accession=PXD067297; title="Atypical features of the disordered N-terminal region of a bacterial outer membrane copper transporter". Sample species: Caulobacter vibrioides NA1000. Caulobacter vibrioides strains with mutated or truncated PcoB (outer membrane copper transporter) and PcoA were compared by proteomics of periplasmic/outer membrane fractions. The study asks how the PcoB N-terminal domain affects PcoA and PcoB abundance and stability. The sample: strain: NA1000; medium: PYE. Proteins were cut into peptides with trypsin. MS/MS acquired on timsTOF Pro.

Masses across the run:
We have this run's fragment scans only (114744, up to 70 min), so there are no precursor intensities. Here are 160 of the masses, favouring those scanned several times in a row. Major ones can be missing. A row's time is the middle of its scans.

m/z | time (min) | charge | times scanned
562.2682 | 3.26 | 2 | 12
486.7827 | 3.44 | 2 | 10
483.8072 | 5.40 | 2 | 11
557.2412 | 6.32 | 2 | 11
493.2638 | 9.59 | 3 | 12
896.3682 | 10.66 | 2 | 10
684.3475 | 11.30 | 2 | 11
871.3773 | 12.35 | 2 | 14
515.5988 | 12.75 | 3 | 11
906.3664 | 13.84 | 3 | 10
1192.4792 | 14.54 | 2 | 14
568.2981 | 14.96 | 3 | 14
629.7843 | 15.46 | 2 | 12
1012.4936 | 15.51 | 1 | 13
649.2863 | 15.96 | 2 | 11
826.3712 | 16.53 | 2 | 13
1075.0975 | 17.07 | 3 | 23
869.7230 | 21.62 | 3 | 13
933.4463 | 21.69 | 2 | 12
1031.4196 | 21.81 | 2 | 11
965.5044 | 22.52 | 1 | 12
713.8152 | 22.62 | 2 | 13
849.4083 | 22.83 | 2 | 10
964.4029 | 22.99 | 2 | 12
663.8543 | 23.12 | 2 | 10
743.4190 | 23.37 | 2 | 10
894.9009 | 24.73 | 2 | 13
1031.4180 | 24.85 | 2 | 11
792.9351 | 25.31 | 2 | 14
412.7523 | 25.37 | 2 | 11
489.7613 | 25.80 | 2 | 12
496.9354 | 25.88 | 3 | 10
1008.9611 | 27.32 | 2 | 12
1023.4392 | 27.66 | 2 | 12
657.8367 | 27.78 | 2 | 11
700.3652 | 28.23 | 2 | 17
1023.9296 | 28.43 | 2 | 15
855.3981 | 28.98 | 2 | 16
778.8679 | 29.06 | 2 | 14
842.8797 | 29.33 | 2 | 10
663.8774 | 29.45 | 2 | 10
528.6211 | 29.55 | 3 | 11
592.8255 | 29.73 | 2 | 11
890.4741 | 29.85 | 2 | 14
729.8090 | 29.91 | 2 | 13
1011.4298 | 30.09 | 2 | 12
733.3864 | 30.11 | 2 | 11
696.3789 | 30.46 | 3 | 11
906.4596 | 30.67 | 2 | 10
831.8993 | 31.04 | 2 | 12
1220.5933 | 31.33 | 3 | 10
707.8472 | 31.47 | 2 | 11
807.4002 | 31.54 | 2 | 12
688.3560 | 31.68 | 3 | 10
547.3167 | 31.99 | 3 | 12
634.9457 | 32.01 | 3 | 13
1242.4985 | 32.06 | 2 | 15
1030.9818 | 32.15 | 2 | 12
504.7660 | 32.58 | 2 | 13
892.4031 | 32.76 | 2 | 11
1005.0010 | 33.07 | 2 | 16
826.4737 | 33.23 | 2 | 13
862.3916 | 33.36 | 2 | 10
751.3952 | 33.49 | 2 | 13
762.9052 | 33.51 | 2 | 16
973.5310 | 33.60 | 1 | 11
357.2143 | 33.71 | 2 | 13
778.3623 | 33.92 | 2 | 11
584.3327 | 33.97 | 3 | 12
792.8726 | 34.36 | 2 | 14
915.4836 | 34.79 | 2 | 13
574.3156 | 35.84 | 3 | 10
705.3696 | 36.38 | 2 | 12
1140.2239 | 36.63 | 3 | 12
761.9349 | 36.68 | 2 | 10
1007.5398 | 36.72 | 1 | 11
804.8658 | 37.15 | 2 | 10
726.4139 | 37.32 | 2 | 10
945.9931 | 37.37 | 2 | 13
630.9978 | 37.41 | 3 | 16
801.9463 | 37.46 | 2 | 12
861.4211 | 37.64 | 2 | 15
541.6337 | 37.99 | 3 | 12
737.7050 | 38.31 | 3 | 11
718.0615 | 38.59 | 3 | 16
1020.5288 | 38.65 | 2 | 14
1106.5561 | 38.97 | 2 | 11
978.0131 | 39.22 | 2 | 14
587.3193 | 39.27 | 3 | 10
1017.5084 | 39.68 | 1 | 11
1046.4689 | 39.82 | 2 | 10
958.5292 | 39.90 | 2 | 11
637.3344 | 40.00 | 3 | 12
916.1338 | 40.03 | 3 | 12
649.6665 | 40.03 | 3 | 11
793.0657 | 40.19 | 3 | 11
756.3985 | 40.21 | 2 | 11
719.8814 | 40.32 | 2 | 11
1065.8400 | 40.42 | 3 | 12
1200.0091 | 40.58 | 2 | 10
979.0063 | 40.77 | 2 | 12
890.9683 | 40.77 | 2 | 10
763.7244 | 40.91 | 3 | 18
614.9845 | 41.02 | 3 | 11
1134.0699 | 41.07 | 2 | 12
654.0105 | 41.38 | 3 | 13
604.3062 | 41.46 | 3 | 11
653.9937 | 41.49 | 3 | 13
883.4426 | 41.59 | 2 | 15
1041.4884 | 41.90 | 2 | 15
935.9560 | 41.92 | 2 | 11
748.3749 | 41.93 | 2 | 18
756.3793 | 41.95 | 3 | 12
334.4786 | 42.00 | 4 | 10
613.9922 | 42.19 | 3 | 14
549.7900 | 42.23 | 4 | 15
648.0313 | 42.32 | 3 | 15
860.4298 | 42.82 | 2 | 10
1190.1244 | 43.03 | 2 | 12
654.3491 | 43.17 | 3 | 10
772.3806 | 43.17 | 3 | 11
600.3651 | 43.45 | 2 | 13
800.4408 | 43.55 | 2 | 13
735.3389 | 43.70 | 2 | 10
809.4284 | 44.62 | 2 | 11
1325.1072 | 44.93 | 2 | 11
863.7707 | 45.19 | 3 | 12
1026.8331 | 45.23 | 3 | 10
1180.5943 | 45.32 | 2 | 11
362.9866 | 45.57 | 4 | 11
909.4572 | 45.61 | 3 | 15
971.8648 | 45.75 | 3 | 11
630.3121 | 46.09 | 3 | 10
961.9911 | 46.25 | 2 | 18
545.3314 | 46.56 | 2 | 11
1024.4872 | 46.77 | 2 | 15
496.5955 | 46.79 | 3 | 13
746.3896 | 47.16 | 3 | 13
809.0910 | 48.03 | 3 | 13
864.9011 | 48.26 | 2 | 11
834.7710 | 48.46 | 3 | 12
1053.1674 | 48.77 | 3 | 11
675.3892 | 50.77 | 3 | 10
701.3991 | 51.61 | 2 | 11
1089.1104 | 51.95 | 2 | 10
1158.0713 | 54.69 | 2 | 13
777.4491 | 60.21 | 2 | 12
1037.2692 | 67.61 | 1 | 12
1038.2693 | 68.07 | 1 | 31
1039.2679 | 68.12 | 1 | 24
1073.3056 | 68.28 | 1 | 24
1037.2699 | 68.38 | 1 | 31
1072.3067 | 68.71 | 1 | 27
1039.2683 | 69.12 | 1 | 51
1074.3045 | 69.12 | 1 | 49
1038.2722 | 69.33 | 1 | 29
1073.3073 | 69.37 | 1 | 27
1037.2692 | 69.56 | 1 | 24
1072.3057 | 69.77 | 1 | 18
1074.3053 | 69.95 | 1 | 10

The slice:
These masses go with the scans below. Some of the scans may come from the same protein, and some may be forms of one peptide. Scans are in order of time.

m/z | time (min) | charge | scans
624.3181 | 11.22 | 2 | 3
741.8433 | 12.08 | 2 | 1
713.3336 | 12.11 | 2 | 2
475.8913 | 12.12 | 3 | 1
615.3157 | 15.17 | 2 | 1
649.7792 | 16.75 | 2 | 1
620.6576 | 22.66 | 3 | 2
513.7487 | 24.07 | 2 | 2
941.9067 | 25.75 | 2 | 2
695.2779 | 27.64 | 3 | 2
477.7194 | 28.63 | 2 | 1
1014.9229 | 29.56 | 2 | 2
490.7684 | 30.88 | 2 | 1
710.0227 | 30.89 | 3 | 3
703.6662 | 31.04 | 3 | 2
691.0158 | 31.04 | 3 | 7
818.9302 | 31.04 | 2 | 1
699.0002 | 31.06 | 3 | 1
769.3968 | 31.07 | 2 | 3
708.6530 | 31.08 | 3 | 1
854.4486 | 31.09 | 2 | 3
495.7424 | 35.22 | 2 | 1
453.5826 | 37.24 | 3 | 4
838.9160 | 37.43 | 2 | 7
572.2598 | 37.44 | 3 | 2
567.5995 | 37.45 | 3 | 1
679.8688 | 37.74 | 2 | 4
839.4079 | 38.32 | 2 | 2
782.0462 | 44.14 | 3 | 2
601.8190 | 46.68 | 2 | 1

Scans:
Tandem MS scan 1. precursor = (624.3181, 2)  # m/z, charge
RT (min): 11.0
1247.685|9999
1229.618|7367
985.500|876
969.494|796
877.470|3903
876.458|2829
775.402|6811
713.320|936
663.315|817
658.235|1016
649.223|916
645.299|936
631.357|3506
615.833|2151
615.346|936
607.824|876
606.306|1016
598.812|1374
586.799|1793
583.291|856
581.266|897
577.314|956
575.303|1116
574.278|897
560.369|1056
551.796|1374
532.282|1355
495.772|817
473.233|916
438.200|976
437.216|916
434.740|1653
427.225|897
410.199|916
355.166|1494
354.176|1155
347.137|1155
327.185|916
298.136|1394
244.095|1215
Possible identities:
#1 GSNLTGSVQTQR, probable
Ions assigned:
1247.685|9999 none
1229.618|7367 none
985.500|876 none
969.494|796 none
877.470|3903 none
876.458|2829 y8
775.402|6811 y7
713.320|936 none
663.315|817 none
658.235|1016 none
649.223|916 none
645.299|936 none
631.357|3506 y5
615.833|2151 none
615.346|936 none
607.824|876 none
606.306|1016 none
598.812|1374 none
586.799|1793 y11-H2O²⁺
583.291|856 none
581.266|897 none
577.314|956 none
575.303|1116 none
574.278|897 none
560.369|1056 none
551.796|1374 none
532.282|1355 y4
495.772|817 none
473.233|916 b5
438.200|976 none
437.216|916 none
434.740|1653 none
427.225|897 none
410.199|916 none
355.166|1494 none
354.176|1155 b4-H2O
347.137|1155 none
327.185|916 none
298.136|1394 none
244.095|1215 none

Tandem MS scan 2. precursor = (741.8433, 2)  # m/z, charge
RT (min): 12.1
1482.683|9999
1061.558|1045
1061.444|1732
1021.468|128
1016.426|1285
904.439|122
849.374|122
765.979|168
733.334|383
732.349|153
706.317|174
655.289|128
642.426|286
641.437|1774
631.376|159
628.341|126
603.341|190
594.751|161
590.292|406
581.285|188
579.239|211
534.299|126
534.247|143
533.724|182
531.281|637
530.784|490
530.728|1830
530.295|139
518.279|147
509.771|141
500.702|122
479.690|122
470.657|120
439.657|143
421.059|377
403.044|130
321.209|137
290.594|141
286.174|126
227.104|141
Possible identities:
#1 K(+57.02)DYDTNVATQDR, unlikely
#2 KDYD(+57.02)TNVATQDR, unlikely
The site of the modification is ambiguous.
Ions assigned (first sequence):
1482.683|9999 prec
1061.558|1045 none
1061.444|1732 none
1021.468|128 none
1016.426|1285 none
904.439|122 y8
849.374|122 none
765.979|168 none
733.334|383 prec-NH3²⁺
732.349|153 none
706.317|174 none
655.289|128 none
642.426|286 none
641.437|1774 none
631.376|159 none
628.341|126 none
603.341|190 none
594.751|161 none
590.292|406 y5
581.285|188 none
579.239|211 b4
534.299|126 none
534.247|143 none
533.724|182 none
531.281|637 none
530.784|490 none
530.728|1830 none
530.295|139 none
518.279|147 none
509.771|141 none
500.702|122 none
479.690|122 none
470.657|120 none
439.657|143 none
421.059|377 none
403.044|130 none
321.209|137 none
290.594|141 none
286.174|126 none
227.104|141 none

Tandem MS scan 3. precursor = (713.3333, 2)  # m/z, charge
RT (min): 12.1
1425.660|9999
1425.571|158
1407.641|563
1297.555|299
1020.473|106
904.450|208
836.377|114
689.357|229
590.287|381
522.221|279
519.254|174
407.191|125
Possible identities:
#1 KDYDTNVATQDR, probable
Ions assigned:
1425.660|9999 prec
1425.571|158 none
1407.641|563 none
1297.555|299 y11
1020.473|106 none
904.450|208 y8
836.377|114 b7
689.357|229 y6
590.287|381 y5
522.221|279 b4
519.254|174 y4
407.191|125 b3

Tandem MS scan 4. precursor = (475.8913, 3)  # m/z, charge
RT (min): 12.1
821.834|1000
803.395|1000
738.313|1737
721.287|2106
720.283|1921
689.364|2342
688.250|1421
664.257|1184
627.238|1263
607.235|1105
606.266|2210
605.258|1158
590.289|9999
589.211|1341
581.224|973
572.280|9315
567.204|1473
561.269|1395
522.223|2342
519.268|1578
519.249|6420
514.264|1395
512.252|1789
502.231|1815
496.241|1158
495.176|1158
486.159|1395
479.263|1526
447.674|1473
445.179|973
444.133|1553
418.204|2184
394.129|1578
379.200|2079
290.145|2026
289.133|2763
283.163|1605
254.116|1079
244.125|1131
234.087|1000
The same neutral mass as scan 3, at another charge and at about the same time. Shared peaks include that scan's b4, y4, y5 and y6.
Possible identities:
#1 KDYDTNVATQDR, confident
Ions assigned:
821.834|1000 none
803.395|1000 y7
738.313|1737 none
721.287|2106 none
720.283|1921 b6-NH3
689.364|2342 y6
688.250|1421 none
664.257|1184 none
627.238|1263 none
607.235|1105 none
606.266|2210 none
605.258|1158 b5-H2O
590.289|9999 y5
589.211|1341 none
581.224|973 none
572.280|9315 y5-H2O
567.204|1473 none
561.269|1395 none
522.223|2342 b4
519.268|1578 none
519.249|6420 y4
514.264|1395 none
512.252|1789 none
502.231|1815 y4-NH3
496.241|1158 none
495.176|1158 none
486.159|1395 none
479.263|1526 none
447.674|1473 none
445.179|973 none
444.133|1553 none
418.204|2184 y3
394.129|1578 none
379.200|2079 a3
290.145|2026 y2
289.133|2763 none
283.163|1605 none
254.116|1079 none
244.125|1131 b2
234.087|1000 none

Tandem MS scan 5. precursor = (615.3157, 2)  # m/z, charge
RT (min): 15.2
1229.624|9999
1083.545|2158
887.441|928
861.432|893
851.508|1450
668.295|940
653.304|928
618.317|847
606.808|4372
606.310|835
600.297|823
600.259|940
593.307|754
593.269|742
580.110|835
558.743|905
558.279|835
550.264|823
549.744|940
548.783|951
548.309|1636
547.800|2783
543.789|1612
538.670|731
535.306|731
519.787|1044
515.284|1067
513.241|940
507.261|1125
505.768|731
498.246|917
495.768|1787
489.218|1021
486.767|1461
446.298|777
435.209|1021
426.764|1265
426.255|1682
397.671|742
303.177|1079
Possible identities:
#1 GSNLTGSVQT(-18.01)QR, unlikely
#2 GSNLT(-18.01)GSVQTQR, unlikely
#3 GSNLTGS(-18.01)VQTQR, unlikely
#4 GS(-18.01)NLTGSVQTQR, unlikely
The site of the modification is ambiguous.
Ions assigned (first sequence):
1229.624|9999 prec
1083.545|2158 none
887.441|928 none
861.432|893 none
851.508|1450 none
668.295|940 none
653.304|928 none
618.317|847 none
606.808|4372 prec-NH3²⁺
606.310|835 prec-H2O²⁺
600.297|823 none
600.259|940 b7-NH3
593.307|754 none
593.269|742 none
580.110|835 none
558.743|905 none
558.279|835 none
550.264|823 none
549.744|940 none
548.783|951 none
548.309|1636 none
547.800|2783 none
543.789|1612 none
538.670|731 none
535.306|731 none
519.787|1044 none
515.284|1067 none
513.241|940 none
507.261|1125 none
505.768|731 none
498.246|917 none
495.768|1787 none
489.218|1021 none
486.767|1461 none
446.298|777 none
435.209|1021 none
426.764|1265 none
426.255|1682 none
397.671|742 none
303.177|1079 y2

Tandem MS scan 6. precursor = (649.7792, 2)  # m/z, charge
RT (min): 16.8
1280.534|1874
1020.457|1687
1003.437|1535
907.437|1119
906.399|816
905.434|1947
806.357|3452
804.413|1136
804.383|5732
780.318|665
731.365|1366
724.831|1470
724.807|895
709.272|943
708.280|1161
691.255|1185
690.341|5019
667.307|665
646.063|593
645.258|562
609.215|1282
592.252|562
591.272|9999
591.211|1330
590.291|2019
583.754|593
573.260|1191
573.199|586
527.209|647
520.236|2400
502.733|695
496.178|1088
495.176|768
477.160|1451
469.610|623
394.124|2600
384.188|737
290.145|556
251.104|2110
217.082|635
Possible identities:
#1 DYDTNVATQ(+0.98)DR, confident
Ions assigned:
1280.534|1874 none
1020.457|1687 y9
1003.437|1535 y9-NH3
907.437|1119 none
906.399|816 none
905.434|1947 y8
806.357|3452 none
804.413|1136 none
804.383|5732 y7
780.318|665 none
731.365|1366 none
724.831|1470 none
724.807|895 none
709.272|943 none
708.280|1161 b6
691.255|1185 b6-NH3
690.341|5019 y6
667.307|665 none
646.063|593 none
645.258|562 none
609.215|1282 b5
592.252|562 none
591.272|9999 y5
591.211|1330 none
590.291|2019 none
583.754|593 y10-NH3²⁺
573.260|1191 y5-H2O
573.199|586 none
527.209|647 none
520.236|2400 y4
502.733|695 none
496.178|1088 none
495.176|768 b4
477.160|1451 b4-H2O
469.610|623 none
394.124|2600 b3
384.188|737 none
290.145|556 y2
251.104|2110 a2
217.082|635 DT internal

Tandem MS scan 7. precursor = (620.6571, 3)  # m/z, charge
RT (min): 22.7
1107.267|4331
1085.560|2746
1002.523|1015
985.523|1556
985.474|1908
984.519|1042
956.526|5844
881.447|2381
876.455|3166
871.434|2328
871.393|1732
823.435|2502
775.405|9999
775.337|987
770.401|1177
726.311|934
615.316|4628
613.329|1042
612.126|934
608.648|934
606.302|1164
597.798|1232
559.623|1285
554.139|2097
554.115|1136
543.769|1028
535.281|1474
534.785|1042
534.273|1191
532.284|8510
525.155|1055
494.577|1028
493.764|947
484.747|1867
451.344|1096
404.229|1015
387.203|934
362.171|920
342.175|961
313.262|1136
Relative to scan 1, this peptide measures about 612.33 Da heavier. The peaks in common include that scan's y4, y7 and y8. Shifted by that mass: that scan's b5 to 1085.560 (b10 here).
Possible identities:
#1 VDIERGSNLTGSVQTQR, confident
Ions assigned:
1107.267|4331 none
1085.560|2746 b10
1002.523|1015 none
985.523|1556 none
985.474|1908 none
984.519|1042 b9
956.526|5844 none
881.447|2381 none
876.455|3166 y8
871.434|2328 b8
871.393|1732 none
823.435|2502 y15²⁺
775.405|9999 y7
775.337|987 none
770.401|1177 b15-H2O²⁺
726.311|934 none
615.316|4628 b12²⁺
613.329|1042 b5
612.126|934 none
608.648|934 none
606.302|1164 b12-H2O²⁺
597.798|1232 none
559.623|1285 none
554.139|2097 none
554.115|1136 none
543.769|1028 none
535.281|1474 none
534.785|1042 none
534.273|1191 b10-H2O²⁺
532.284|8510 y4
525.155|1055 none
494.577|1028 none
493.764|947 none
484.747|1867 none
451.344|1096 none
404.229|1015 y3
387.203|934 y3-NH3
362.171|920 none
342.175|961 none
313.262|1136 none

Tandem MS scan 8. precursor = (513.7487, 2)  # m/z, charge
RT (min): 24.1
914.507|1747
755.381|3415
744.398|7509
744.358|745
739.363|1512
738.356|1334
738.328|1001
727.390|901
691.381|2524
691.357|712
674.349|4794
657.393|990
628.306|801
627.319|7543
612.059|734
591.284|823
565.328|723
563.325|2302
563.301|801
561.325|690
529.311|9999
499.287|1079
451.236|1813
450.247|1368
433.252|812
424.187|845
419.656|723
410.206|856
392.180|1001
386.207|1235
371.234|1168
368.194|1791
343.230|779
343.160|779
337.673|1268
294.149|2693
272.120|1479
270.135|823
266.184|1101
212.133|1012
Possible identities:
#1 GDVQIGYM(+15.99)K, probable
Ions assigned:
914.507|1747 none
755.381|3415 y6
744.398|7509 none
744.358|745 none
739.363|1512 none
738.356|1334 y6-NH3
738.328|1001 none
727.390|901 none
691.381|2524 y6-CH4SO
691.357|712 none
674.349|4794 none
657.393|990 none
628.306|801 none
627.319|7543 y5
612.059|734 none
591.284|823 none
565.328|723 none
563.325|2302 none
563.301|801 none
561.325|690 none
529.311|9999 none
499.287|1079 none
451.236|1813 none
450.247|1368 none
433.252|812 none
424.187|845 none
419.656|723 none
410.206|856 none
392.180|1001 none
386.207|1235 none
371.234|1168 none
368.194|1791 none
343.230|779 none
343.160|779 DVQ internal
337.673|1268 none
294.149|2693 y2
272.120|1479 b3
270.135|823 none
266.184|1101 none
212.133|1012 none

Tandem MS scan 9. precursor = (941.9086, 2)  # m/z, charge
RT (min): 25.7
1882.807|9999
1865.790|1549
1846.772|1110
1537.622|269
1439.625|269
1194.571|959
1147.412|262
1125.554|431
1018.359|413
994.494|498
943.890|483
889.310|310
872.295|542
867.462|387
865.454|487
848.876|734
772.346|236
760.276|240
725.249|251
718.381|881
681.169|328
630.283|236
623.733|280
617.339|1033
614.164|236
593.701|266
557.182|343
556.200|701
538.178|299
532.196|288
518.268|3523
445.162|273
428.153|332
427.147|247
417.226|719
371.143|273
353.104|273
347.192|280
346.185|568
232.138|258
Possible identities:
#1 ADNGSEDAEEFTVTANGR, confident
Ions assigned:
1882.807|9999 prec
1865.790|1549 none
1846.772|1110 none
1537.622|269 b15
1439.625|269 none
1194.571|959 y11
1147.412|262 b11-H2O
1125.554|431 none
1018.359|413 b10
994.494|498 y9
943.890|483 none
889.310|310 b9
872.295|542 b9-NH3
867.462|387 none
865.454|487 y8
848.876|734 y16²⁺
772.346|236 none
760.276|240 b8
725.249|251 none
718.381|881 y7
681.169|328 none
630.283|236 none
623.733|280 none
617.339|1033 y6
614.164|236 none
593.701|266 none
557.182|343 b6-NH3
556.200|701 b6-H2O
538.178|299 none
532.196|288 none
518.268|3523 y5
445.162|273 b5
428.153|332 none
427.147|247 none
417.226|719 y4
371.143|273 none
353.104|273 none
347.192|280 none
346.185|568 y3
232.138|258 y2

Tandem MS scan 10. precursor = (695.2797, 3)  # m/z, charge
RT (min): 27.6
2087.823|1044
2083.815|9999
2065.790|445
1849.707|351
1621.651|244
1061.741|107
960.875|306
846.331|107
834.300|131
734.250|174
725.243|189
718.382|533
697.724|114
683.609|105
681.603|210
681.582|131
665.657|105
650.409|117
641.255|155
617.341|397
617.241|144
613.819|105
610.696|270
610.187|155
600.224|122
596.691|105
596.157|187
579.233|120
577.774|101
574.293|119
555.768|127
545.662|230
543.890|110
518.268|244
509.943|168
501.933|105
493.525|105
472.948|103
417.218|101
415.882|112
Possible identities:
#1 YADNGSEDAEEFTVTANGR + a potassium ion in place of a proton (+37.956 Da) (site open), possible
Ions assigned:
2087.823|1044 none
2083.815|9999 prec
2065.790|445 none
1849.707|351 y17
1621.651|244 none
1061.741|107 none
960.875|306 y18²⁺
846.331|107 none
834.300|131 none
734.250|174 none
725.243|189 none
718.382|533 y7
697.724|114 none
683.609|105 none
681.603|210 none
681.582|131 none
665.657|105 none
650.409|117 none
641.255|155 none
617.341|397 y6
617.241|144 y17³⁺
613.819|105 none
610.696|270 none
610.187|155 none
600.224|122 none
596.691|105 none
596.157|187 none
579.233|120 none
577.774|101 none
574.293|119 none
555.768|127 none
545.662|230 none
543.890|110 none
518.268|244 y5
509.943|168 none
501.933|105 none
493.525|105 none
472.948|103 none
417.218|101 y4
415.882|112 none

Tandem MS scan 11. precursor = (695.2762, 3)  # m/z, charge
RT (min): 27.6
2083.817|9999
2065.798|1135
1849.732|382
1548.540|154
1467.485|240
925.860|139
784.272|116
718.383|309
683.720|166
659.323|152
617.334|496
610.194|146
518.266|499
Possible identities:
#1 YADNGSEDAEEFTVTANGR with a calcium ion in place of two protons (+37.947 Da) (unlocalised), possible
Ions assigned:
2083.817|9999 prec
2065.798|1135 none
1849.732|382 y17
1548.540|154 b14-H2O
1467.485|240 b13
925.860|139 none
784.272|116 none
718.383|309 y7
683.720|166 none
659.323|152 none
617.334|496 y6
610.194|146 none
518.266|499 y5

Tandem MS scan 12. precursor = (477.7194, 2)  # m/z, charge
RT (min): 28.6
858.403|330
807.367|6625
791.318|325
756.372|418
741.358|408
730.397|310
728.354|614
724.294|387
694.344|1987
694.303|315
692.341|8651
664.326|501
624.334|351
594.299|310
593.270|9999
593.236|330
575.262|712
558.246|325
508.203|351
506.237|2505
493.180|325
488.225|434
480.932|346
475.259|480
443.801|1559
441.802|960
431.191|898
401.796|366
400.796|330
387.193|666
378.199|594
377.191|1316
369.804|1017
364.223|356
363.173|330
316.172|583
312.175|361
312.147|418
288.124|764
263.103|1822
Possible identities:
#1 FDVSEAMR, confident
Ions assigned:
858.403|330 none
807.367|6625 y7
791.318|325 none
756.372|418 none
741.358|408 none
730.397|310 none
728.354|614 none
724.294|387 none
694.344|1987 none
694.303|315 none
692.341|8651 y6
664.326|501 none
624.334|351 none
594.299|310 none
593.270|9999 y5
593.236|330 none
575.262|712 y5-H2O
558.246|325 none
508.203|351 none
506.237|2505 y4
493.180|325 none
488.225|434 y4-H2O
480.932|346 none
475.259|480 none
443.801|1559 none
441.802|960 none
431.191|898 b4-H2O
401.796|366 none
400.796|330 none
387.193|666 none
378.199|594 none
377.191|1316 y3
369.804|1017 none
364.223|356 none
363.173|330 none
316.172|583 none
312.175|361 none
312.147|418 none
288.124|764 none
263.103|1822 b2

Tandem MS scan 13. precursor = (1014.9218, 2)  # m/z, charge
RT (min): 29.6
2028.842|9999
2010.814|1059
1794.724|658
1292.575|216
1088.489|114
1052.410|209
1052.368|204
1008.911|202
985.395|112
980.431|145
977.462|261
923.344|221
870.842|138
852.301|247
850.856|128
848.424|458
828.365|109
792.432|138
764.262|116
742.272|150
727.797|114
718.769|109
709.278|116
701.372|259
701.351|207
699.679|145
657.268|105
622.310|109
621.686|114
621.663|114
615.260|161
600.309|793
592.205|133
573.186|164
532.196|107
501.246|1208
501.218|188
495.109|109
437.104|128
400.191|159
Possible identities:
#1 YADNGSEDAEEFTVTAN(-17.03)GR, likely
Ions assigned:
2028.842|9999 prec
2010.814|1059 none
1794.724|658 y17
1292.575|216 y12
1088.489|114 y10-H2O
1052.410|209 none
1052.368|204 b10
1008.911|202 none
985.395|112 none
980.431|145 none
977.462|261 y9
923.344|221 b9
870.842|138 none
852.301|247 b8
850.856|128 none
848.424|458 y8
828.365|109 none
792.432|138 none
764.262|116 none
742.272|150 none
727.797|114 none
718.769|109 none
709.278|116 none
701.372|259 none
701.351|207 y7
699.679|145 none
657.268|105 none
622.310|109 none
621.686|114 none
621.663|114 none
615.260|161 none
600.309|793 y6
592.205|133 none
573.186|164 none
532.196|107 none
501.246|1208 y5
501.218|188 none
495.109|109 none
437.104|128 none
400.191|159 y4

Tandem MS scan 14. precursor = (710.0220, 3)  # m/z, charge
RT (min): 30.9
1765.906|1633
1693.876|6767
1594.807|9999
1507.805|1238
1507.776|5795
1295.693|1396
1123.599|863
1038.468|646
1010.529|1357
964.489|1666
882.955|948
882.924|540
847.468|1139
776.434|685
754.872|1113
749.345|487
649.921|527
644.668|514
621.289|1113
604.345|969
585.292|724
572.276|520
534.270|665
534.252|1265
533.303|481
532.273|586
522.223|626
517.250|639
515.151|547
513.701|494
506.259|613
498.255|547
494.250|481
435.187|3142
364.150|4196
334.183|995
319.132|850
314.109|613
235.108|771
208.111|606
Possible identities:
#1 AEYAVSPDTAIYATATGNK(+57.02)K, likely
#2 AEYAVSPDTAIYATATGNKK(+57.02), unlikely
The site of the modification is ambiguous.
Ions assigned (first sequence):
1765.906|1633 none
1693.876|6767 y16
1594.807|9999 y15
1507.805|1238 none
1507.776|5795 y14
1295.693|1396 y12
1123.599|863 y10
1038.468|646 none
1010.529|1357 y9
964.489|1666 y18²⁺
882.955|948 y17²⁺
882.924|540 none
847.468|1139 y8
776.434|685 y7
754.872|1113 none
749.345|487 none
649.921|527 none
644.668|514 none
621.289|1113 b6
604.345|969 y5
585.292|724 none
572.276|520 none
534.270|665 none
534.252|1265 b5
533.303|481 none
532.273|586 none
522.223|626 none
517.250|639 none
515.151|547 none
513.701|494 none
506.259|613 a5
498.255|547 PDTAI internal
494.250|481 none
435.187|3142 b4
364.150|4196 b3
334.183|995 none
319.132|850 none
314.109|613 none
235.108|771 YA internal
208.111|606 none

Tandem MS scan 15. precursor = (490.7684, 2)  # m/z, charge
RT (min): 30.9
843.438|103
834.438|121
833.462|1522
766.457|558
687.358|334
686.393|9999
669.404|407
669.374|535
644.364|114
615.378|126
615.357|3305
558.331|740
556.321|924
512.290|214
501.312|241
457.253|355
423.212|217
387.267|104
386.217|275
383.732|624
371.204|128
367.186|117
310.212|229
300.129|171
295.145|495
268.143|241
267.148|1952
Possible identities:
#1 FFAGGNVIR, confident
Ions assigned:
843.438|103 none
834.438|121 none
833.462|1522 y8
766.457|558 none
687.358|334 none
686.393|9999 y7
669.404|407 none
669.374|535 y7-NH3
644.364|114 none
615.378|126 none
615.357|3305 y6
558.331|740 y5
556.321|924 none
512.290|214 none
501.312|241 y4
457.253|355 none
423.212|217 none
387.267|104 y3
386.217|275 none
383.732|624 none
371.204|128 none
367.186|117 none
310.212|229 none
300.129|171 AGGN internal
295.145|495 b2
268.143|241 none
267.148|1952 a2

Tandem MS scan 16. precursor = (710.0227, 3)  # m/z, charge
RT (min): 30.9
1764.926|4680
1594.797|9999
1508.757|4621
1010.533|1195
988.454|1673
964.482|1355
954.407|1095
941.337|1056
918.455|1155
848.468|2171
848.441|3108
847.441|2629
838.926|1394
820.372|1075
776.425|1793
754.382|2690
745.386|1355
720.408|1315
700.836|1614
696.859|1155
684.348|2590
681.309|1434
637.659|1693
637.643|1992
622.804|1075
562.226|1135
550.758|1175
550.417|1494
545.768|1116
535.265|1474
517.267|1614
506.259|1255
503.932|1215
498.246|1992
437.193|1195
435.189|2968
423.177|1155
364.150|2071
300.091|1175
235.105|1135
Possible identities:
#1 AEYAVSPDTAIYATATGNK(+57.02)K, unlikely
Ions assigned:
1764.926|4680 y17
1594.797|9999 y15
1508.757|4621 none
1010.533|1195 y9
988.454|1673 none
964.482|1355 y18²⁺
954.407|1095 none
941.337|1056 none
918.455|1155 none
848.468|2171 none
848.441|3108 none
847.441|2629 y16²⁺
838.926|1394 y16-NH3²⁺
820.372|1075 none
776.425|1793 y7
754.382|2690 y14²⁺
745.386|1355 y14-H2O²⁺
720.408|1315 none
700.836|1614 none
696.859|1155 y13-H2O²⁺
684.348|2590 none
681.309|1434 none
637.659|1693 none
637.643|1992 none
622.804|1075 none
562.226|1135 none
550.758|1175 none
550.417|1494 none
545.768|1116 none
535.265|1474 none
517.267|1614 none
506.259|1255 none
503.932|1215 none
498.246|1992 none
437.193|1195 none
435.189|2968 b4
423.177|1155 none
364.150|2071 b3
300.091|1175 none
235.105|1135 YA internal

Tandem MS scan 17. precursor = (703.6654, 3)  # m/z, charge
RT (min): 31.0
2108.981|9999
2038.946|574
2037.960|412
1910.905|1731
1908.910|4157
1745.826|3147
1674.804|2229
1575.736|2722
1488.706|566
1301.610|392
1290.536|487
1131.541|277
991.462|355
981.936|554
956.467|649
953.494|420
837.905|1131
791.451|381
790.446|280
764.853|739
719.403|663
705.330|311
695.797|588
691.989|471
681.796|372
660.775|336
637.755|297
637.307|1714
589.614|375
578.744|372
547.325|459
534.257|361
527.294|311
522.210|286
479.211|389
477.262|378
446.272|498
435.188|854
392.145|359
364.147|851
Possible identities:
#1 AEYAVSPDTAIYATATGNKK, carrying a potassium ion in place of a proton (+37.956 Da) at an undetermined site, probable
Ions assigned:
2108.981|9999 prec
2038.946|574 y19 isotope
2037.960|412 y19
1910.905|1731 none
1908.910|4157 y18
1745.826|3147 y17
1674.804|2229 y16
1575.736|2722 y15
1488.706|566 y14
1301.610|392 none
1290.536|487 none
1131.541|277 none
991.462|355 none
981.936|554 b19²⁺
956.467|649 none
953.494|420 y9
837.905|1131 y16²⁺
791.451|381 none
790.446|280 y8
764.853|739 none
719.403|663 y7
705.330|311 none
695.797|588 none
691.989|471 none
681.796|372 none
660.775|336 none
637.755|297 none
637.307|1714 none
589.614|375 none
578.744|372 none
547.325|459 y5
534.257|361 b5
527.294|311 none
522.210|286 none
479.211|389 none
477.262|378 y9²⁺
446.272|498 y4
435.188|854 b4
392.145|359 none
364.147|851 b3

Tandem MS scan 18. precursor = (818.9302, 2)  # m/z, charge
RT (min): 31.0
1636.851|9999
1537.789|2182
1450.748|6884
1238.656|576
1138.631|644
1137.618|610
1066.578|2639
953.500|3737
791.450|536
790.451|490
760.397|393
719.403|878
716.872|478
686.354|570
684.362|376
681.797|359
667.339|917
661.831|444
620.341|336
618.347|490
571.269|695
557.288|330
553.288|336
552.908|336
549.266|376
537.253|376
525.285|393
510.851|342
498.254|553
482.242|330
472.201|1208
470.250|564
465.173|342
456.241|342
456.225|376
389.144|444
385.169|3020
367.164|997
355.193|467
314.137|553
Relative to scan 17, the neutral mass is about 472.13 Da lighter. Recurring here: scan 17's y7, y8 and y9.
Possible identities:
#1 VSPDTAIYATATGNKK, confident
Ions assigned:
1636.851|9999 prec
1537.789|2182 y15
1450.748|6884 y14
1238.656|576 y12
1138.631|644 y11 isotope
1137.618|610 y11
1066.578|2639 y10
953.500|3737 y9
791.450|536 none
790.451|490 y8
760.397|393 y15-H2O²⁺
719.403|878 y7
716.872|478 y14-H2O²⁺
686.354|570 none
684.362|376 b7
681.797|359 none
667.339|917 none
661.831|444 none
620.341|336 none
618.347|490 y6
571.269|695 b6
557.288|330 none
553.288|336 none
552.908|336 none
549.266|376 none
537.253|376 none
525.285|393 y10-NH3²⁺
510.851|342 none
498.254|553 PDTAI internal
482.242|330 none
472.201|1208 none
470.250|564 none
465.173|342 none
456.241|342 none
456.225|376 none
389.144|444 none
385.169|3020 PDTA internal
367.164|997 none
355.193|467 none
314.137|553 none

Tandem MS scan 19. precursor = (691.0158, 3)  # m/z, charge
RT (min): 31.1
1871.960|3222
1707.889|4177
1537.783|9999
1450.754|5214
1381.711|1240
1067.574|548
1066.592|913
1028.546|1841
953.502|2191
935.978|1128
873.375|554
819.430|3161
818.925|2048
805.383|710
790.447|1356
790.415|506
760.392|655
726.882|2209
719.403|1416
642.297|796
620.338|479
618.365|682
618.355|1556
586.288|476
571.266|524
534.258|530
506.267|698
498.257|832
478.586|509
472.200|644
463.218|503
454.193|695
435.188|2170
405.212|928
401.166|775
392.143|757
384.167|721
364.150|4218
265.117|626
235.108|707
Relative to scan 17, this peptide measures about 37.95 Da lighter. Shared peaks include scan 17's b3, b4, b5, y7, y8 and y9. Moved by the same mass, divided by the ion's charge: scan 17's y14 to 1450.754, y15 to 1537.783, y16²⁺ to 818.925, y17 to 1707.889.
Possible identities:
#1 AEYAVSPDTAIYATATGNKK, confident
Ions assigned:
1871.960|3222 none
1707.889|4177 y17
1537.783|9999 y15
1450.754|5214 y14
1381.711|1240 none
1067.574|548 none
1066.592|913 y10
1028.546|1841 none
953.502|2191 y9
935.978|1128 y18²⁺
873.375|554 none
819.430|3161 y16²⁺ isotope
818.925|2048 y16²⁺
805.383|710 none
790.447|1356 y8
790.415|506 none
760.392|655 y15-H2O²⁺
726.882|2209 none
719.403|1416 y7
642.297|796 none
620.338|479 none
618.365|682 none
618.355|1556 y6
586.288|476 none
571.266|524 none
534.258|530 b5
506.267|698 none
498.257|832 PDTAI internal
478.586|509 none
472.200|644 none
463.218|503 EYAV internal
454.193|695 none
435.188|2170 b4
405.212|928 none
401.166|775 SPDT internal
392.143|757 none
384.167|721 none
364.150|4218 b3
265.117|626 none
235.108|707 YA internal

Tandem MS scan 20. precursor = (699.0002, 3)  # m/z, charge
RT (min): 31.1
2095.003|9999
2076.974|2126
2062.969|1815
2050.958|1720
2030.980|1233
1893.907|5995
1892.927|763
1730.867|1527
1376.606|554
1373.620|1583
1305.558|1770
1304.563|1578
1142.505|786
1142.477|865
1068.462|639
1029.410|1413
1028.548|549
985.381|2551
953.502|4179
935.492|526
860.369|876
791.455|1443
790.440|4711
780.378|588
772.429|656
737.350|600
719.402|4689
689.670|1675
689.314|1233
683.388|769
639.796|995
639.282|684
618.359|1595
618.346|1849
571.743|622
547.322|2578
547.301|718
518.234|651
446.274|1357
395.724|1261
Possible identities:
#1 AEYAVSPDTAIYATATGNKK plus an aluminium ion in place of three protons (+23.958 Da), site not determined, possible
Ions assigned:
2095.003|9999 prec
2076.974|2126 none
2062.969|1815 none
2050.958|1720 none
2030.980|1233 none
1893.907|5995 none
1892.927|763 none
1730.867|1527 none
1376.606|554 b13
1373.620|1583 none
1305.558|1770 b12
1304.563|1578 none
1142.505|786 b11
1142.477|865 none
1068.462|639 none
1029.410|1413 b10
1028.548|549 none
985.381|2551 none
953.502|4179 y9
935.492|526 y9-H2O
860.369|876 none
791.455|1443 none
790.440|4711 y8
780.378|588 none
772.429|656 y8-H2O
737.350|600 none
719.402|4689 y7
689.670|1675 none
689.314|1233 none
683.388|769 none
639.796|995 none
639.282|684 none
618.359|1595 y6
618.346|1849 none
571.743|622 none
547.322|2578 y5
547.301|718 none
518.234|651 none
446.274|1357 y4
395.724|1261 y8²⁺

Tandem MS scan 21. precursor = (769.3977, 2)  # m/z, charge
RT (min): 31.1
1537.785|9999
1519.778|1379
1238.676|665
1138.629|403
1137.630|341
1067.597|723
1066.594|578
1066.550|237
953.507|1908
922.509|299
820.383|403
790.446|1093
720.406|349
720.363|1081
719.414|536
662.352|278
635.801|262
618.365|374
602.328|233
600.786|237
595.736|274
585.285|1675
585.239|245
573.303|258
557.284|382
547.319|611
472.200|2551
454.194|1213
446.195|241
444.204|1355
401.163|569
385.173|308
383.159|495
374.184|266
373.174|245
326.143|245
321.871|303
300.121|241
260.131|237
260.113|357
Compared with scan 18, this peptide measures about 99.07 Da lighter. Shared peaks include scan 18's y7, y8, y9, y10, y11 and y12. Moved by the same mass: that scan's b6 to 472.200 (b5 here), b7 to 585.285 (b6 here).
Possible identities:
#1 SPDTAIYATATGNKK, confident
Ions assigned:
1537.785|9999 prec
1519.778|1379 none
1238.676|665 y12
1138.629|403 y11 isotope
1137.630|341 y11
1067.597|723 y10 isotope
1066.594|578 y10
1066.550|237 none
953.507|1908 y9
922.509|299 none
820.383|403 none
790.446|1093 y8
720.406|349 none
720.363|1081 none
719.414|536 y7
662.352|278 none
635.801|262 none
618.365|374 y6
602.328|233 none
600.786|237 none
595.736|274 none
585.285|1675 b6
585.239|245 none
573.303|258 none
557.284|382 none
547.319|611 y5
472.200|2551 b5
454.194|1213 b5-H2O
446.195|241 none
444.204|1355 none
401.163|569 b4
385.173|308 PDTA internal
383.159|495 b4-H2O
374.184|266 none
373.174|245 a4
326.143|245 none
321.871|303 none
300.121|241 b3
260.131|237 none
260.113|357 none

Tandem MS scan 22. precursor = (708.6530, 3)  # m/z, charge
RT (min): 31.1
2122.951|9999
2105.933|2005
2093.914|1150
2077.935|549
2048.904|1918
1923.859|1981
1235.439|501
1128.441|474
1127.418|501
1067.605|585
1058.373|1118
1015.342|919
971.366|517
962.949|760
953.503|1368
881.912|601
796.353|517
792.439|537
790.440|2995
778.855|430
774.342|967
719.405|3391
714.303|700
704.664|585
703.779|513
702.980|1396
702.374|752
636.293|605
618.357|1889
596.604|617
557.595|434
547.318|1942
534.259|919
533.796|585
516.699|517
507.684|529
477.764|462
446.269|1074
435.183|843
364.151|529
Compared with scan 19, the neutral mass is about 52.91 Da heavier. The peaks in common include scan 19's b3, b4, b5, y6, y7, y8 and y9.
Possible identities:
#1 AEYAVSPDTAIYATATGNKK with an iron(III) ion in place of three protons (+52.911 Da) (unlocalised), probable
Ions assigned:
2122.951|9999 none
2105.933|2005 none
2093.914|1150 none
2077.935|549 none
2048.904|1918 none
1923.859|1981 y18
1235.439|501 none
1128.441|474 none
1127.418|501 none
1067.605|585 none
1058.373|1118 b10
1015.342|919 none
971.366|517 none
962.949|760 none
953.503|1368 y9
881.912|601 none
796.353|517 none
792.439|537 none
790.440|2995 y8
778.855|430 none
774.342|967 none
719.405|3391 y7
714.303|700 none
704.664|585 none
703.779|513 none
702.980|1396 prec-NH3³⁺
702.374|752 y7-NH3
636.293|605 none
618.357|1889 y6
596.604|617 none
557.595|434 none
547.318|1942 y5
534.259|919 b5
533.796|585 y10²⁺
516.699|517 none
507.684|529 none
477.764|462 none
446.269|1074 y4
435.183|843 b4
364.151|529 b3

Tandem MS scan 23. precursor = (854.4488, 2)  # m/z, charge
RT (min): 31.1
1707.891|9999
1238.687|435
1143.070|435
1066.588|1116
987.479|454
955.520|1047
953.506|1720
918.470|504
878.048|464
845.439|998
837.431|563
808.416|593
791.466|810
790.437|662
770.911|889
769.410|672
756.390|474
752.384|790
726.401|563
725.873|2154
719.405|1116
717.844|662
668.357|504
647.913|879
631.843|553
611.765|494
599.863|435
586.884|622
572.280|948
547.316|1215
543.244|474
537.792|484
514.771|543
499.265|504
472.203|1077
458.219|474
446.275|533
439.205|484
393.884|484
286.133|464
Compared with scan 18, the neutral mass is about 71.04 Da heavier. Shared peaks include scan 18's y7, y8, y9 and y10.
Possible identities:
#1 AVSPDTAIYATATGNKK, confident
Ions assigned:
1707.891|9999 prec
1238.687|435 y12
1143.070|435 none
1066.588|1116 y10
987.479|454 none
955.520|1047 none
953.506|1720 y9
918.470|504 b9
878.048|464 none
845.439|998 prec-H2O²⁺
837.431|563 none
808.416|593 none
791.466|810 none
790.437|662 y8
770.911|889 none
769.410|672 y15²⁺
756.390|474 none
752.384|790 none
726.401|563 none
725.873|2154 y14²⁺
719.405|1116 y7
717.844|662 none
668.357|504 y13-H2O²⁺
647.913|879 none
631.843|553 none
611.765|494 none
599.863|435 none
586.884|622 none
572.280|948 none
547.316|1215 y5
543.244|474 none
537.792|484 none
514.771|543 none
499.265|504 none
472.203|1077 none
458.219|474 none
446.275|533 y4
439.205|484 none
393.884|484 none
286.133|464 none

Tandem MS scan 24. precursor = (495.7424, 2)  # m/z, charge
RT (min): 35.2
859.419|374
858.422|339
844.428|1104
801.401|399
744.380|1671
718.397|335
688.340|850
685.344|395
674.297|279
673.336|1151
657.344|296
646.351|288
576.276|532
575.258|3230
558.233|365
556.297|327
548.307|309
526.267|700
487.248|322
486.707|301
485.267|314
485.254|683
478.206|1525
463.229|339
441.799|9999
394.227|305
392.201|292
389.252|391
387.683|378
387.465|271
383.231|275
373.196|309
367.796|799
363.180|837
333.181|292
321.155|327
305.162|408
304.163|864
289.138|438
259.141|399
Possible identities:
#1 HALGFFAGGN, likely
Ions assigned:
859.419|374 b9 isotope
858.422|339 b9
844.428|1104 none
801.401|399 b8
744.380|1671 b7
718.397|335 none
688.340|850 none
685.344|395 none
674.297|279 none
673.336|1151 b6
657.344|296 none
646.351|288 none
576.276|532 none
575.258|3230 none
558.233|365 none
556.297|327 none
548.307|309 none
526.267|700 none
487.248|322 none
486.707|301 none
485.267|314 none
485.254|683 none
478.206|1525 none
463.229|339 none
441.799|9999 none
394.227|305 none
392.201|292 b8-H2O²⁺
389.252|391 none
387.683|378 none
387.465|271 none
383.231|275 none
373.196|309 none
367.796|799 none
363.180|837 none
333.181|292 none
321.155|327 none
305.162|408 none
304.163|864 none
289.138|438 none
259.141|399 none

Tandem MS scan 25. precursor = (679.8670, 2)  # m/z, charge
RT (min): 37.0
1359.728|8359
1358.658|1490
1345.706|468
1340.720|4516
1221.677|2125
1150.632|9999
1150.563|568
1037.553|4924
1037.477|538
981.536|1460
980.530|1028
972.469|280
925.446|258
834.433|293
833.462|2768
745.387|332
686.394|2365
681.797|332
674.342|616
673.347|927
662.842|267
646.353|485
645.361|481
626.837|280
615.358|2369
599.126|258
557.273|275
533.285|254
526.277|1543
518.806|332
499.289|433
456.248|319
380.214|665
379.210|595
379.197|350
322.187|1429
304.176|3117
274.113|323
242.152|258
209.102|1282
Relative to scan 15, the neutral mass is about 378.20 Da heavier. The peaks in common include that scan's y6, y7 and y8. Shifted by that mass: that scan's b2 to 673.347 (b6 here).
Possible identities:
#1 HALGFFAGGNVIR, confident
Ions assigned:
1359.728|8359 none
1358.658|1490 none
1345.706|468 none
1340.720|4516 none
1221.677|2125 y12
1150.632|9999 y11
1150.563|568 none
1037.553|4924 y10
1037.477|538 none
981.536|1460 none
980.530|1028 y9
972.469|280 b10
925.446|258 none
834.433|293 none
833.462|2768 y8
745.387|332 none
686.394|2365 y7
681.797|332 none
674.342|616 none
673.347|927 b6
662.842|267 none
646.353|485 none
645.361|481 none
626.837|280 none
615.358|2369 y6
599.126|258 none
557.273|275 none
533.285|254 none
526.277|1543 b5
518.806|332 none
499.289|433 none
456.248|319 none
380.214|665 none
379.210|595 b4
379.197|350 none
322.187|1429 b3
304.176|3117 b3-H2O
274.113|323 none
242.152|258 ALG internal
209.102|1282 b2

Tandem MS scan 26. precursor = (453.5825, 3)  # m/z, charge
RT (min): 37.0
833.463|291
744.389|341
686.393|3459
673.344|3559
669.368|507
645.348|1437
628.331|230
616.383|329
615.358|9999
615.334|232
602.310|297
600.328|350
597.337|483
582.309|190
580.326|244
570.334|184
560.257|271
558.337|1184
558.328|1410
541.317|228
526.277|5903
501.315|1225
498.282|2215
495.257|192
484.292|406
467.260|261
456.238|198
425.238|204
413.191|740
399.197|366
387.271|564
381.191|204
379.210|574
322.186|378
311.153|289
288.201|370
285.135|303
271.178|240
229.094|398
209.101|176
Same neutral mass as scan 25, at another charge and at about the same time. Recurring here: scan 25's b2, b3, b4, b5, b6, y6, y7 and y8.
Possible identities:
#1 HALGFFAGGNVIR, confident
Ions assigned:
833.463|291 y8
744.389|341 b7
686.393|3459 y7
673.344|3559 b6
669.368|507 y7-NH3
645.348|1437 a6
628.331|230 none
616.383|329 none
615.358|9999 y6
615.334|232 none
602.310|297 none
600.328|350 none
597.337|483 none
582.309|190 none
580.326|244 none
570.334|184 none
560.257|271 none
558.337|1184 y5
558.328|1410 none
541.317|228 y5-NH3
526.277|5903 b5
501.315|1225 y4
498.282|2215 a5
495.257|192 none
484.292|406 y4-NH3
467.260|261 none
456.238|198 none
425.238|204 none
413.191|740 none
399.197|366 none
387.271|564 y3
381.191|204 none
379.210|574 b4
322.186|378 b3
311.153|289 none
288.201|370 y2
285.135|303 none
271.178|240 y2-NH3
229.094|398 GGN internal
209.101|176 b2

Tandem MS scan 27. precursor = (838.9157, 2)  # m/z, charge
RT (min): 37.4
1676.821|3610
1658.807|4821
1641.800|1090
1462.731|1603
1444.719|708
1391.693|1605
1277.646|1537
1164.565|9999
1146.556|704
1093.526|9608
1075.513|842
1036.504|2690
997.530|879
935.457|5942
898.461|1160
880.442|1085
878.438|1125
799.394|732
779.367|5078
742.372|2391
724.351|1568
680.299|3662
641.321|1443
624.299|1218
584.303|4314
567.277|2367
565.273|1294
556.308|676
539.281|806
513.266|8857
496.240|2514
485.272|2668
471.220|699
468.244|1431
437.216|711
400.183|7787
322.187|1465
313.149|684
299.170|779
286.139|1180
Possible identities:
#1 DVANIAGTGVVDQDFR, confident
Ions assigned:
1676.821|3610 prec
1658.807|4821 none
1641.800|1090 none
1462.731|1603 y14
1444.719|708 y14-H2O
1391.693|1605 y13
1277.646|1537 y12
1164.565|9999 y11
1146.556|704 y11-H2O
1093.526|9608 y10
1075.513|842 y10-H2O
1036.504|2690 y9
997.530|879 b11
935.457|5942 y8
898.461|1160 b10
880.442|1085 none
878.438|1125 y7
799.394|732 b9
779.367|5078 y6
742.372|2391 b8
724.351|1568 none
680.299|3662 y5
641.321|1443 b7
624.299|1218 b7-NH3
584.303|4314 b6
567.277|2367 b6-NH3
565.273|1294 y4
556.308|676 a6
539.281|806 none
513.266|8857 b5
496.240|2514 b5-NH3
485.272|2668 a5
471.220|699 none
468.244|1431 none
437.216|711 y3
400.183|7787 b4
322.187|1465 y2
313.149|684 none
299.170|779 ANI internal
286.139|1180 b3

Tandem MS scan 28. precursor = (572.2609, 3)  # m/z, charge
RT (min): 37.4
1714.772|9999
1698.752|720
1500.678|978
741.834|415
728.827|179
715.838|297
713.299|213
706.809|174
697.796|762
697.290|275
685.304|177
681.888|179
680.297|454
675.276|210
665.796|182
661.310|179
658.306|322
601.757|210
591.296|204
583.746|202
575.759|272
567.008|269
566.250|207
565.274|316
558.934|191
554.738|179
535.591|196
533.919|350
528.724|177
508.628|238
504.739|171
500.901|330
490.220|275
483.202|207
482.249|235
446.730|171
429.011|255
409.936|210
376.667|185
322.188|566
Possible identities:
#1 DVANIAGTGVVDQDFR, carrying a calcium ion in place of two protons (+37.947 Da) at an undetermined site, possible
Ions assigned:
1714.772|9999 prec
1698.752|720 none
1500.678|978 y14
741.834|415 y14-H2O²⁺
728.827|179 none
715.838|297 none
713.299|213 none
706.809|174 y13-NH3²⁺
697.796|762 none
697.290|275 none
685.304|177 none
681.888|179 none
680.297|454 none
675.276|210 none
665.796|182 none
661.310|179 none
658.306|322 y12²⁺
601.757|210 y11²⁺
591.296|204 none
583.746|202 none
575.759|272 none
567.008|269 none
566.250|207 y10²⁺
565.274|316 y4
558.934|191 none
554.738|179 none
535.591|196 none
533.919|350 y15³⁺
528.724|177 y9-H2O²⁺
508.628|238 none
504.739|171 none
500.901|330 y14³⁺
490.220|275 none
483.202|207 none
482.249|235 none
446.730|171 none
429.011|255 none
409.936|210 none
376.667|185 none
322.188|566 y2

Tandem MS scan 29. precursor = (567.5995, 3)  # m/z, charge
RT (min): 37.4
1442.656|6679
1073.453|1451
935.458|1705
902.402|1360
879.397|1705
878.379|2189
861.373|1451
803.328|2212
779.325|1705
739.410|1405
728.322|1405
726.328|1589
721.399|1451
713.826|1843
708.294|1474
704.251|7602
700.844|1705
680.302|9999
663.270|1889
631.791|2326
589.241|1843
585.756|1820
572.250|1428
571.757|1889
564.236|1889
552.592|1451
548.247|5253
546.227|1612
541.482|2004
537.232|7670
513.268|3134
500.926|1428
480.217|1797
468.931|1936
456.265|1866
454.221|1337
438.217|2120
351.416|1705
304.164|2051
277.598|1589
Possible identities:
#1 DVANIAGTGVVDQDFR with an aluminium ion in place of three protons (+23.958 Da) (unlocalised), possible
Ions assigned:
1442.656|6679 none
1073.453|1451 none
935.458|1705 none
902.402|1360 y7
879.397|1705 none
878.379|2189 none
861.373|1451 none
803.328|2212 y6
779.325|1705 none
739.410|1405 none
728.322|1405 none
726.328|1589 none
721.399|1451 none
713.826|1843 none
708.294|1474 none
704.251|7602 y5
700.844|1705 none
680.302|9999 none
663.270|1889 none
631.791|2326 none
589.241|1843 y4
585.756|1820 y11-H2O²⁺
572.250|1428 none
571.757|1889 none
564.236|1889 none
552.592|1451 none
548.247|5253 none
546.227|1612 none
541.482|2004 none
537.232|7670 none
513.268|3134 b5
500.926|1428 none
480.217|1797 y8²⁺
468.931|1936 none
456.265|1866 none
454.221|1337 none
438.217|2120 none
351.416|1705 none
304.164|2051 none
277.598|1589 none

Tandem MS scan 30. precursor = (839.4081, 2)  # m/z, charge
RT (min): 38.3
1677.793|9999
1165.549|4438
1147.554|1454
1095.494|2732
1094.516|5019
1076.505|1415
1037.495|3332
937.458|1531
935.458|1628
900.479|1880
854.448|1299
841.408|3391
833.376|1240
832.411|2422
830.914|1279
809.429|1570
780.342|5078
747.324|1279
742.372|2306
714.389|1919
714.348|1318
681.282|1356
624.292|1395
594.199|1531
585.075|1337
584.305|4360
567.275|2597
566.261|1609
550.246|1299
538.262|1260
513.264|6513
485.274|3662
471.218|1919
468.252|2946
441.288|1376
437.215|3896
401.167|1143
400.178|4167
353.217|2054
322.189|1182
Against scan 27, the neutral mass is about 0.98 Da heavier. The peaks in common include scan 27's b4, b5, b6, b8, y2 and y3. Moved by the same mass: scan 27's y4 to 566.261, y5 to 681.282, y6 to 780.342, y9 to 1037.495, y10 to 1094.516.
Possible identities:
#1 DVANIAGTGVVDQ(+0.98)DFR, confident
Ions assigned:
1677.793|9999 none
1165.549|4438 y11
1147.554|1454 y11-H2O
1095.494|2732 none
1094.516|5019 y10
1076.505|1415 y10-H2O
1037.495|3332 y9
937.458|1531 none
935.458|1628 none
900.479|1880 none
854.448|1299 none
841.408|3391 none
833.376|1240 none
832.411|2422 none
830.914|1279 none
809.429|1570 none
780.342|5078 y6
747.324|1279 none
742.372|2306 b8
714.389|1919 none
714.348|1318 none
681.282|1356 y5
624.292|1395 b7-NH3
594.199|1531 none
585.075|1337 none
584.305|4360 b6
567.275|2597 b6-NH3
566.261|1609 y4
550.246|1299 none
538.262|1260 none
513.264|6513 b5
485.274|3662 a5
471.218|1919 none
468.252|2946 none
441.288|1376 none
437.215|3896 y3
401.167|1143 none
400.178|4167 b4
353.217|2054 none
322.189|1182 y2

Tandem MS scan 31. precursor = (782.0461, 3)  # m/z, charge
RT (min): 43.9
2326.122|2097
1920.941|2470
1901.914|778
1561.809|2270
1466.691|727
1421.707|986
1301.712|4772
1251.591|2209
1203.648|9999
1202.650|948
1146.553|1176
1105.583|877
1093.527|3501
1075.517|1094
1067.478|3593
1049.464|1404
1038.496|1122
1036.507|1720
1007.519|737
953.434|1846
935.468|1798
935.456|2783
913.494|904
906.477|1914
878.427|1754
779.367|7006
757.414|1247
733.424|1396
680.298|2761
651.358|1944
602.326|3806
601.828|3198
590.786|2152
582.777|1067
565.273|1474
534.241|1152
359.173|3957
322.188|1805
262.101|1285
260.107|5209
Against scan 27, the neutral mass is about 667.30 Da heavier. The peaks in common include that scan's y2, y4, y5, y6, y7, y8, y9 and y10. Moved by the same mass: that scan's b3 to 953.434 (b8 here), b4 to 1067.478 (b9 here), b6 to 1251.591 (b11 here), b9 to 1466.691 (b14 here).
Possible identities:
#1 DFNYKDVANIAGTGVVDQDFR, confident
Ions assigned:
2326.122|2097 none
1920.941|2470 none
1901.914|778 none
1561.809|2270 y15
1466.691|727 b14
1421.707|986 none
1301.712|4772 none
1251.591|2209 b11
1203.648|9999 none
1202.650|948 none
1146.553|1176 y11-H2O
1105.583|877 none
1093.527|3501 y10
1075.517|1094 y10-H2O
1067.478|3593 b9
1049.464|1404 b9-H2O
1038.496|1122 none
1036.507|1720 y9
1007.519|737 none
953.434|1846 b8
935.468|1798 none
935.456|2783 y8
913.494|904 none
906.477|1914 none
878.427|1754 y7
779.367|7006 y6
757.414|1247 none
733.424|1396 none
680.298|2761 y5
651.358|1944 none
602.326|3806 none
601.828|3198 none
590.786|2152 b10²⁺
582.777|1067 none
565.273|1474 y4
534.241|1152 b9²⁺
359.173|3957 none
322.188|1805 y2
262.101|1285 none
260.107|5209 none
Probable second peptide in the scan: MQVPVTGDAVATLMK [z=2] - b2 260.107, b3 359.173, y7 733.424, y11 1105.583, y12 1202.650, y13 1301.712

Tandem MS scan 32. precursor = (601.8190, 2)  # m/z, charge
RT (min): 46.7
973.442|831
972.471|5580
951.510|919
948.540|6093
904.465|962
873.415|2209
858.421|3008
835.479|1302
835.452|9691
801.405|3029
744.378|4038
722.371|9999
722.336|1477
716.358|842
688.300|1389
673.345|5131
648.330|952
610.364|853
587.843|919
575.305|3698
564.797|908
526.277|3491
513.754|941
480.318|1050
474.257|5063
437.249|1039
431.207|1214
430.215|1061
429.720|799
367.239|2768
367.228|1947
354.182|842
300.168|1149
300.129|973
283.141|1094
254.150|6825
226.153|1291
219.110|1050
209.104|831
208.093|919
Relative to scan 25, this peptide measures about 156.10 Da lighter. The peaks in common include that scan's b2, b5, b6 and b10.
Possible identities:
#1 HALGFFAGGNVI, confident
Ions assigned:
973.442|831 none
972.471|5580 b10
951.510|919 none
948.540|6093 none
904.465|962 none
873.415|2209 none
858.421|3008 b9
835.479|1302 none
835.452|9691 none
801.405|3029 b8
744.378|4038 b7
722.371|9999 none
722.336|1477 none
716.358|842 none
688.300|1389 none
673.345|5131 b6
648.330|952 none
610.364|853 none
587.843|919 none
575.305|3698 none
564.797|908 none
526.277|3491 b5
513.754|941 none
480.318|1050 none
474.257|5063 none
437.249|1039 none
431.207|1214 none
430.215|1061 none
429.720|799 b9²⁺
367.239|2768 none
367.228|1947 none
354.182|842 none
300.168|1149 none
300.129|973 AGGN internal
283.141|1094 none
254.150|6825 none
226.153|1291 none
219.110|1050 none
209.104|831 b2
208.093|919 none

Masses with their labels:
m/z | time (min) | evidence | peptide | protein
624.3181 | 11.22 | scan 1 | GSNLTGSVQTQR | Beta-barrel porin type 2 (A0A0H3C3X1)
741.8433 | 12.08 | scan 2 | K(+57.02)DYDTNVATQDR (only a guess) | Beta-barrel porin type 2 (A0A0H3C3X1), if the peptide is right
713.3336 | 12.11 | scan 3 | KDYDTNVATQDR | Beta-barrel porin type 2 (A0A0H3C3X1)
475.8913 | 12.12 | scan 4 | KDYDTNVATQDR | Beta-barrel porin type 2 (A0A0H3C3X1)
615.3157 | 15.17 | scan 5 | GSNLTGSVQT(-18.01)QR (only a guess) | Beta-barrel porin type 2 (A0A0H3C3X1), if the peptide is right
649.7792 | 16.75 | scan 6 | DYDTNVATQ(+0.98)DR | Beta-barrel porin type 2 (A0A0H3C3X1)
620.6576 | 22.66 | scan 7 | VDIERGSNLTGSVQTQR | Beta-barrel porin type 2 (A0A0H3C3X1)
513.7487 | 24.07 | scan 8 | GDVQIGYM(+15.99)K | Beta-barrel porin type 2 (A0A0H3C3X1)
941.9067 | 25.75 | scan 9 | ADNGSEDAEEFTVTANGR | Beta-barrel porin type 2 (A0A0H3C3X1)
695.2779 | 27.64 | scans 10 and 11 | YADNGSEDAEEFTVTANGR plus a potassium ion in place of a proton (+37.956 Da), site not determined (only a guess) | Beta-barrel porin type 2 (A0A0H3C3X1), if the peptide is right
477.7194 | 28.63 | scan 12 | FDVSEAMR | Beta-barrel porin type 2 (A0A0H3C3X1)
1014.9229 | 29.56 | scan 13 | YADNGSEDAEEFTVTAN(-17.03)GR (uncertain) | Beta-barrel porin type 2 (A0A0H3C3X1), if the peptide is right
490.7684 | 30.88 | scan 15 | FFAGGNVIR | Beta-barrel porin type 2 (A0A0H3C3X1)
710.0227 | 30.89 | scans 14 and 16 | AEYAVSPDTAIYATATGNK(+57.02)K (uncertain) | Beta-barrel porin type 2 (A0A0H3C3X1), if the peptide is right
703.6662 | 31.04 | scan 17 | AEYAVSPDTAIYATATGNKK with a potassium ion in place of a proton (+37.956 Da) (unlocalised) | Beta-barrel porin type 2 (A0A0H3C3X1)
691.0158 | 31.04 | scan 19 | AEYAVSPDTAIYATATGNKK | Beta-barrel porin type 2 (A0A0H3C3X1)
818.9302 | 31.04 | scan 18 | VSPDTAIYATATGNKK | Beta-barrel porin type 2 (A0A0H3C3X1)
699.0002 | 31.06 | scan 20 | AEYAVSPDTAIYATATGNKK + an aluminium ion in place of three protons (+23.958 Da) (site open) (only a guess) | Beta-barrel porin type 2 (A0A0H3C3X1), if the peptide is right
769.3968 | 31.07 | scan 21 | SPDTAIYATATGNKK | Beta-barrel porin type 2 (A0A0H3C3X1)
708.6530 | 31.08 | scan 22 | AEYAVSPDTAIYATATGNKK with an iron(III) ion in place of three protons (+52.911 Da); the site is not settled | Beta-barrel porin type 2 (A0A0H3C3X1)
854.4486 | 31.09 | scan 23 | AVSPDTAIYATATGNKK | Beta-barrel porin type 2 (A0A0H3C3X1)
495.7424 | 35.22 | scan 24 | HALGFFAGGN (uncertain) | Beta-barrel porin type 2 (A0A0H3C3X1), if the peptide is right
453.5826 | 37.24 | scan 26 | HALGFFAGGNVIR | Beta-barrel porin type 2 (A0A0H3C3X1)
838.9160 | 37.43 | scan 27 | DVANIAGTGVVDQDFR | Beta-barrel porin type 2 (A0A0H3C3X1)
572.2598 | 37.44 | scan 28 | DVANIAGTGVVDQDFR with a calcium ion in place of two protons (+37.947 Da); the site is not settled (only a guess) | Beta-barrel porin type 2 (A0A0H3C3X1), if the peptide is right
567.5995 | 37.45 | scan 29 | DVANIAGTGVVDQDFR + an aluminium ion in place of three protons (+23.958 Da) (site open) (only a guess) | Beta-barrel porin type 2 (A0A0H3C3X1), if the peptide is right
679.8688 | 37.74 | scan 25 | HALGFFAGGNVIR | Beta-barrel porin type 2 (A0A0H3C3X1)
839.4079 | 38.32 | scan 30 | DVANIAGTGVVDQ(+0.98)DFR | Beta-barrel porin type 2 (A0A0H3C3X1)
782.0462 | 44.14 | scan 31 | DFNYKDVANIAGTGVVDQDFR | Beta-barrel porin type 2 (A0A0H3C3X1)
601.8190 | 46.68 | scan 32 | HALGFFAGGNVI | Beta-barrel porin type 2 (A0A0H3C3X1)

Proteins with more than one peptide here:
- Scans 1, 3, 4, 6, 7, 8, 9, 12, 15, 17, 18, 19, 21, 22, 23, 25, 26, 27, 30, 31 and 32: 16 peptides of Beta-barrel porin type 2 (CCNA_00162, A0A0H3C3X1). These scans cover residues 100-112, 114-148, 194-214, 225-255 and 268-284 of its 422 residues. Scans 2, 5, 10, 11, 13, 14, 16, 20, 24, 28 and 29 may belong here too.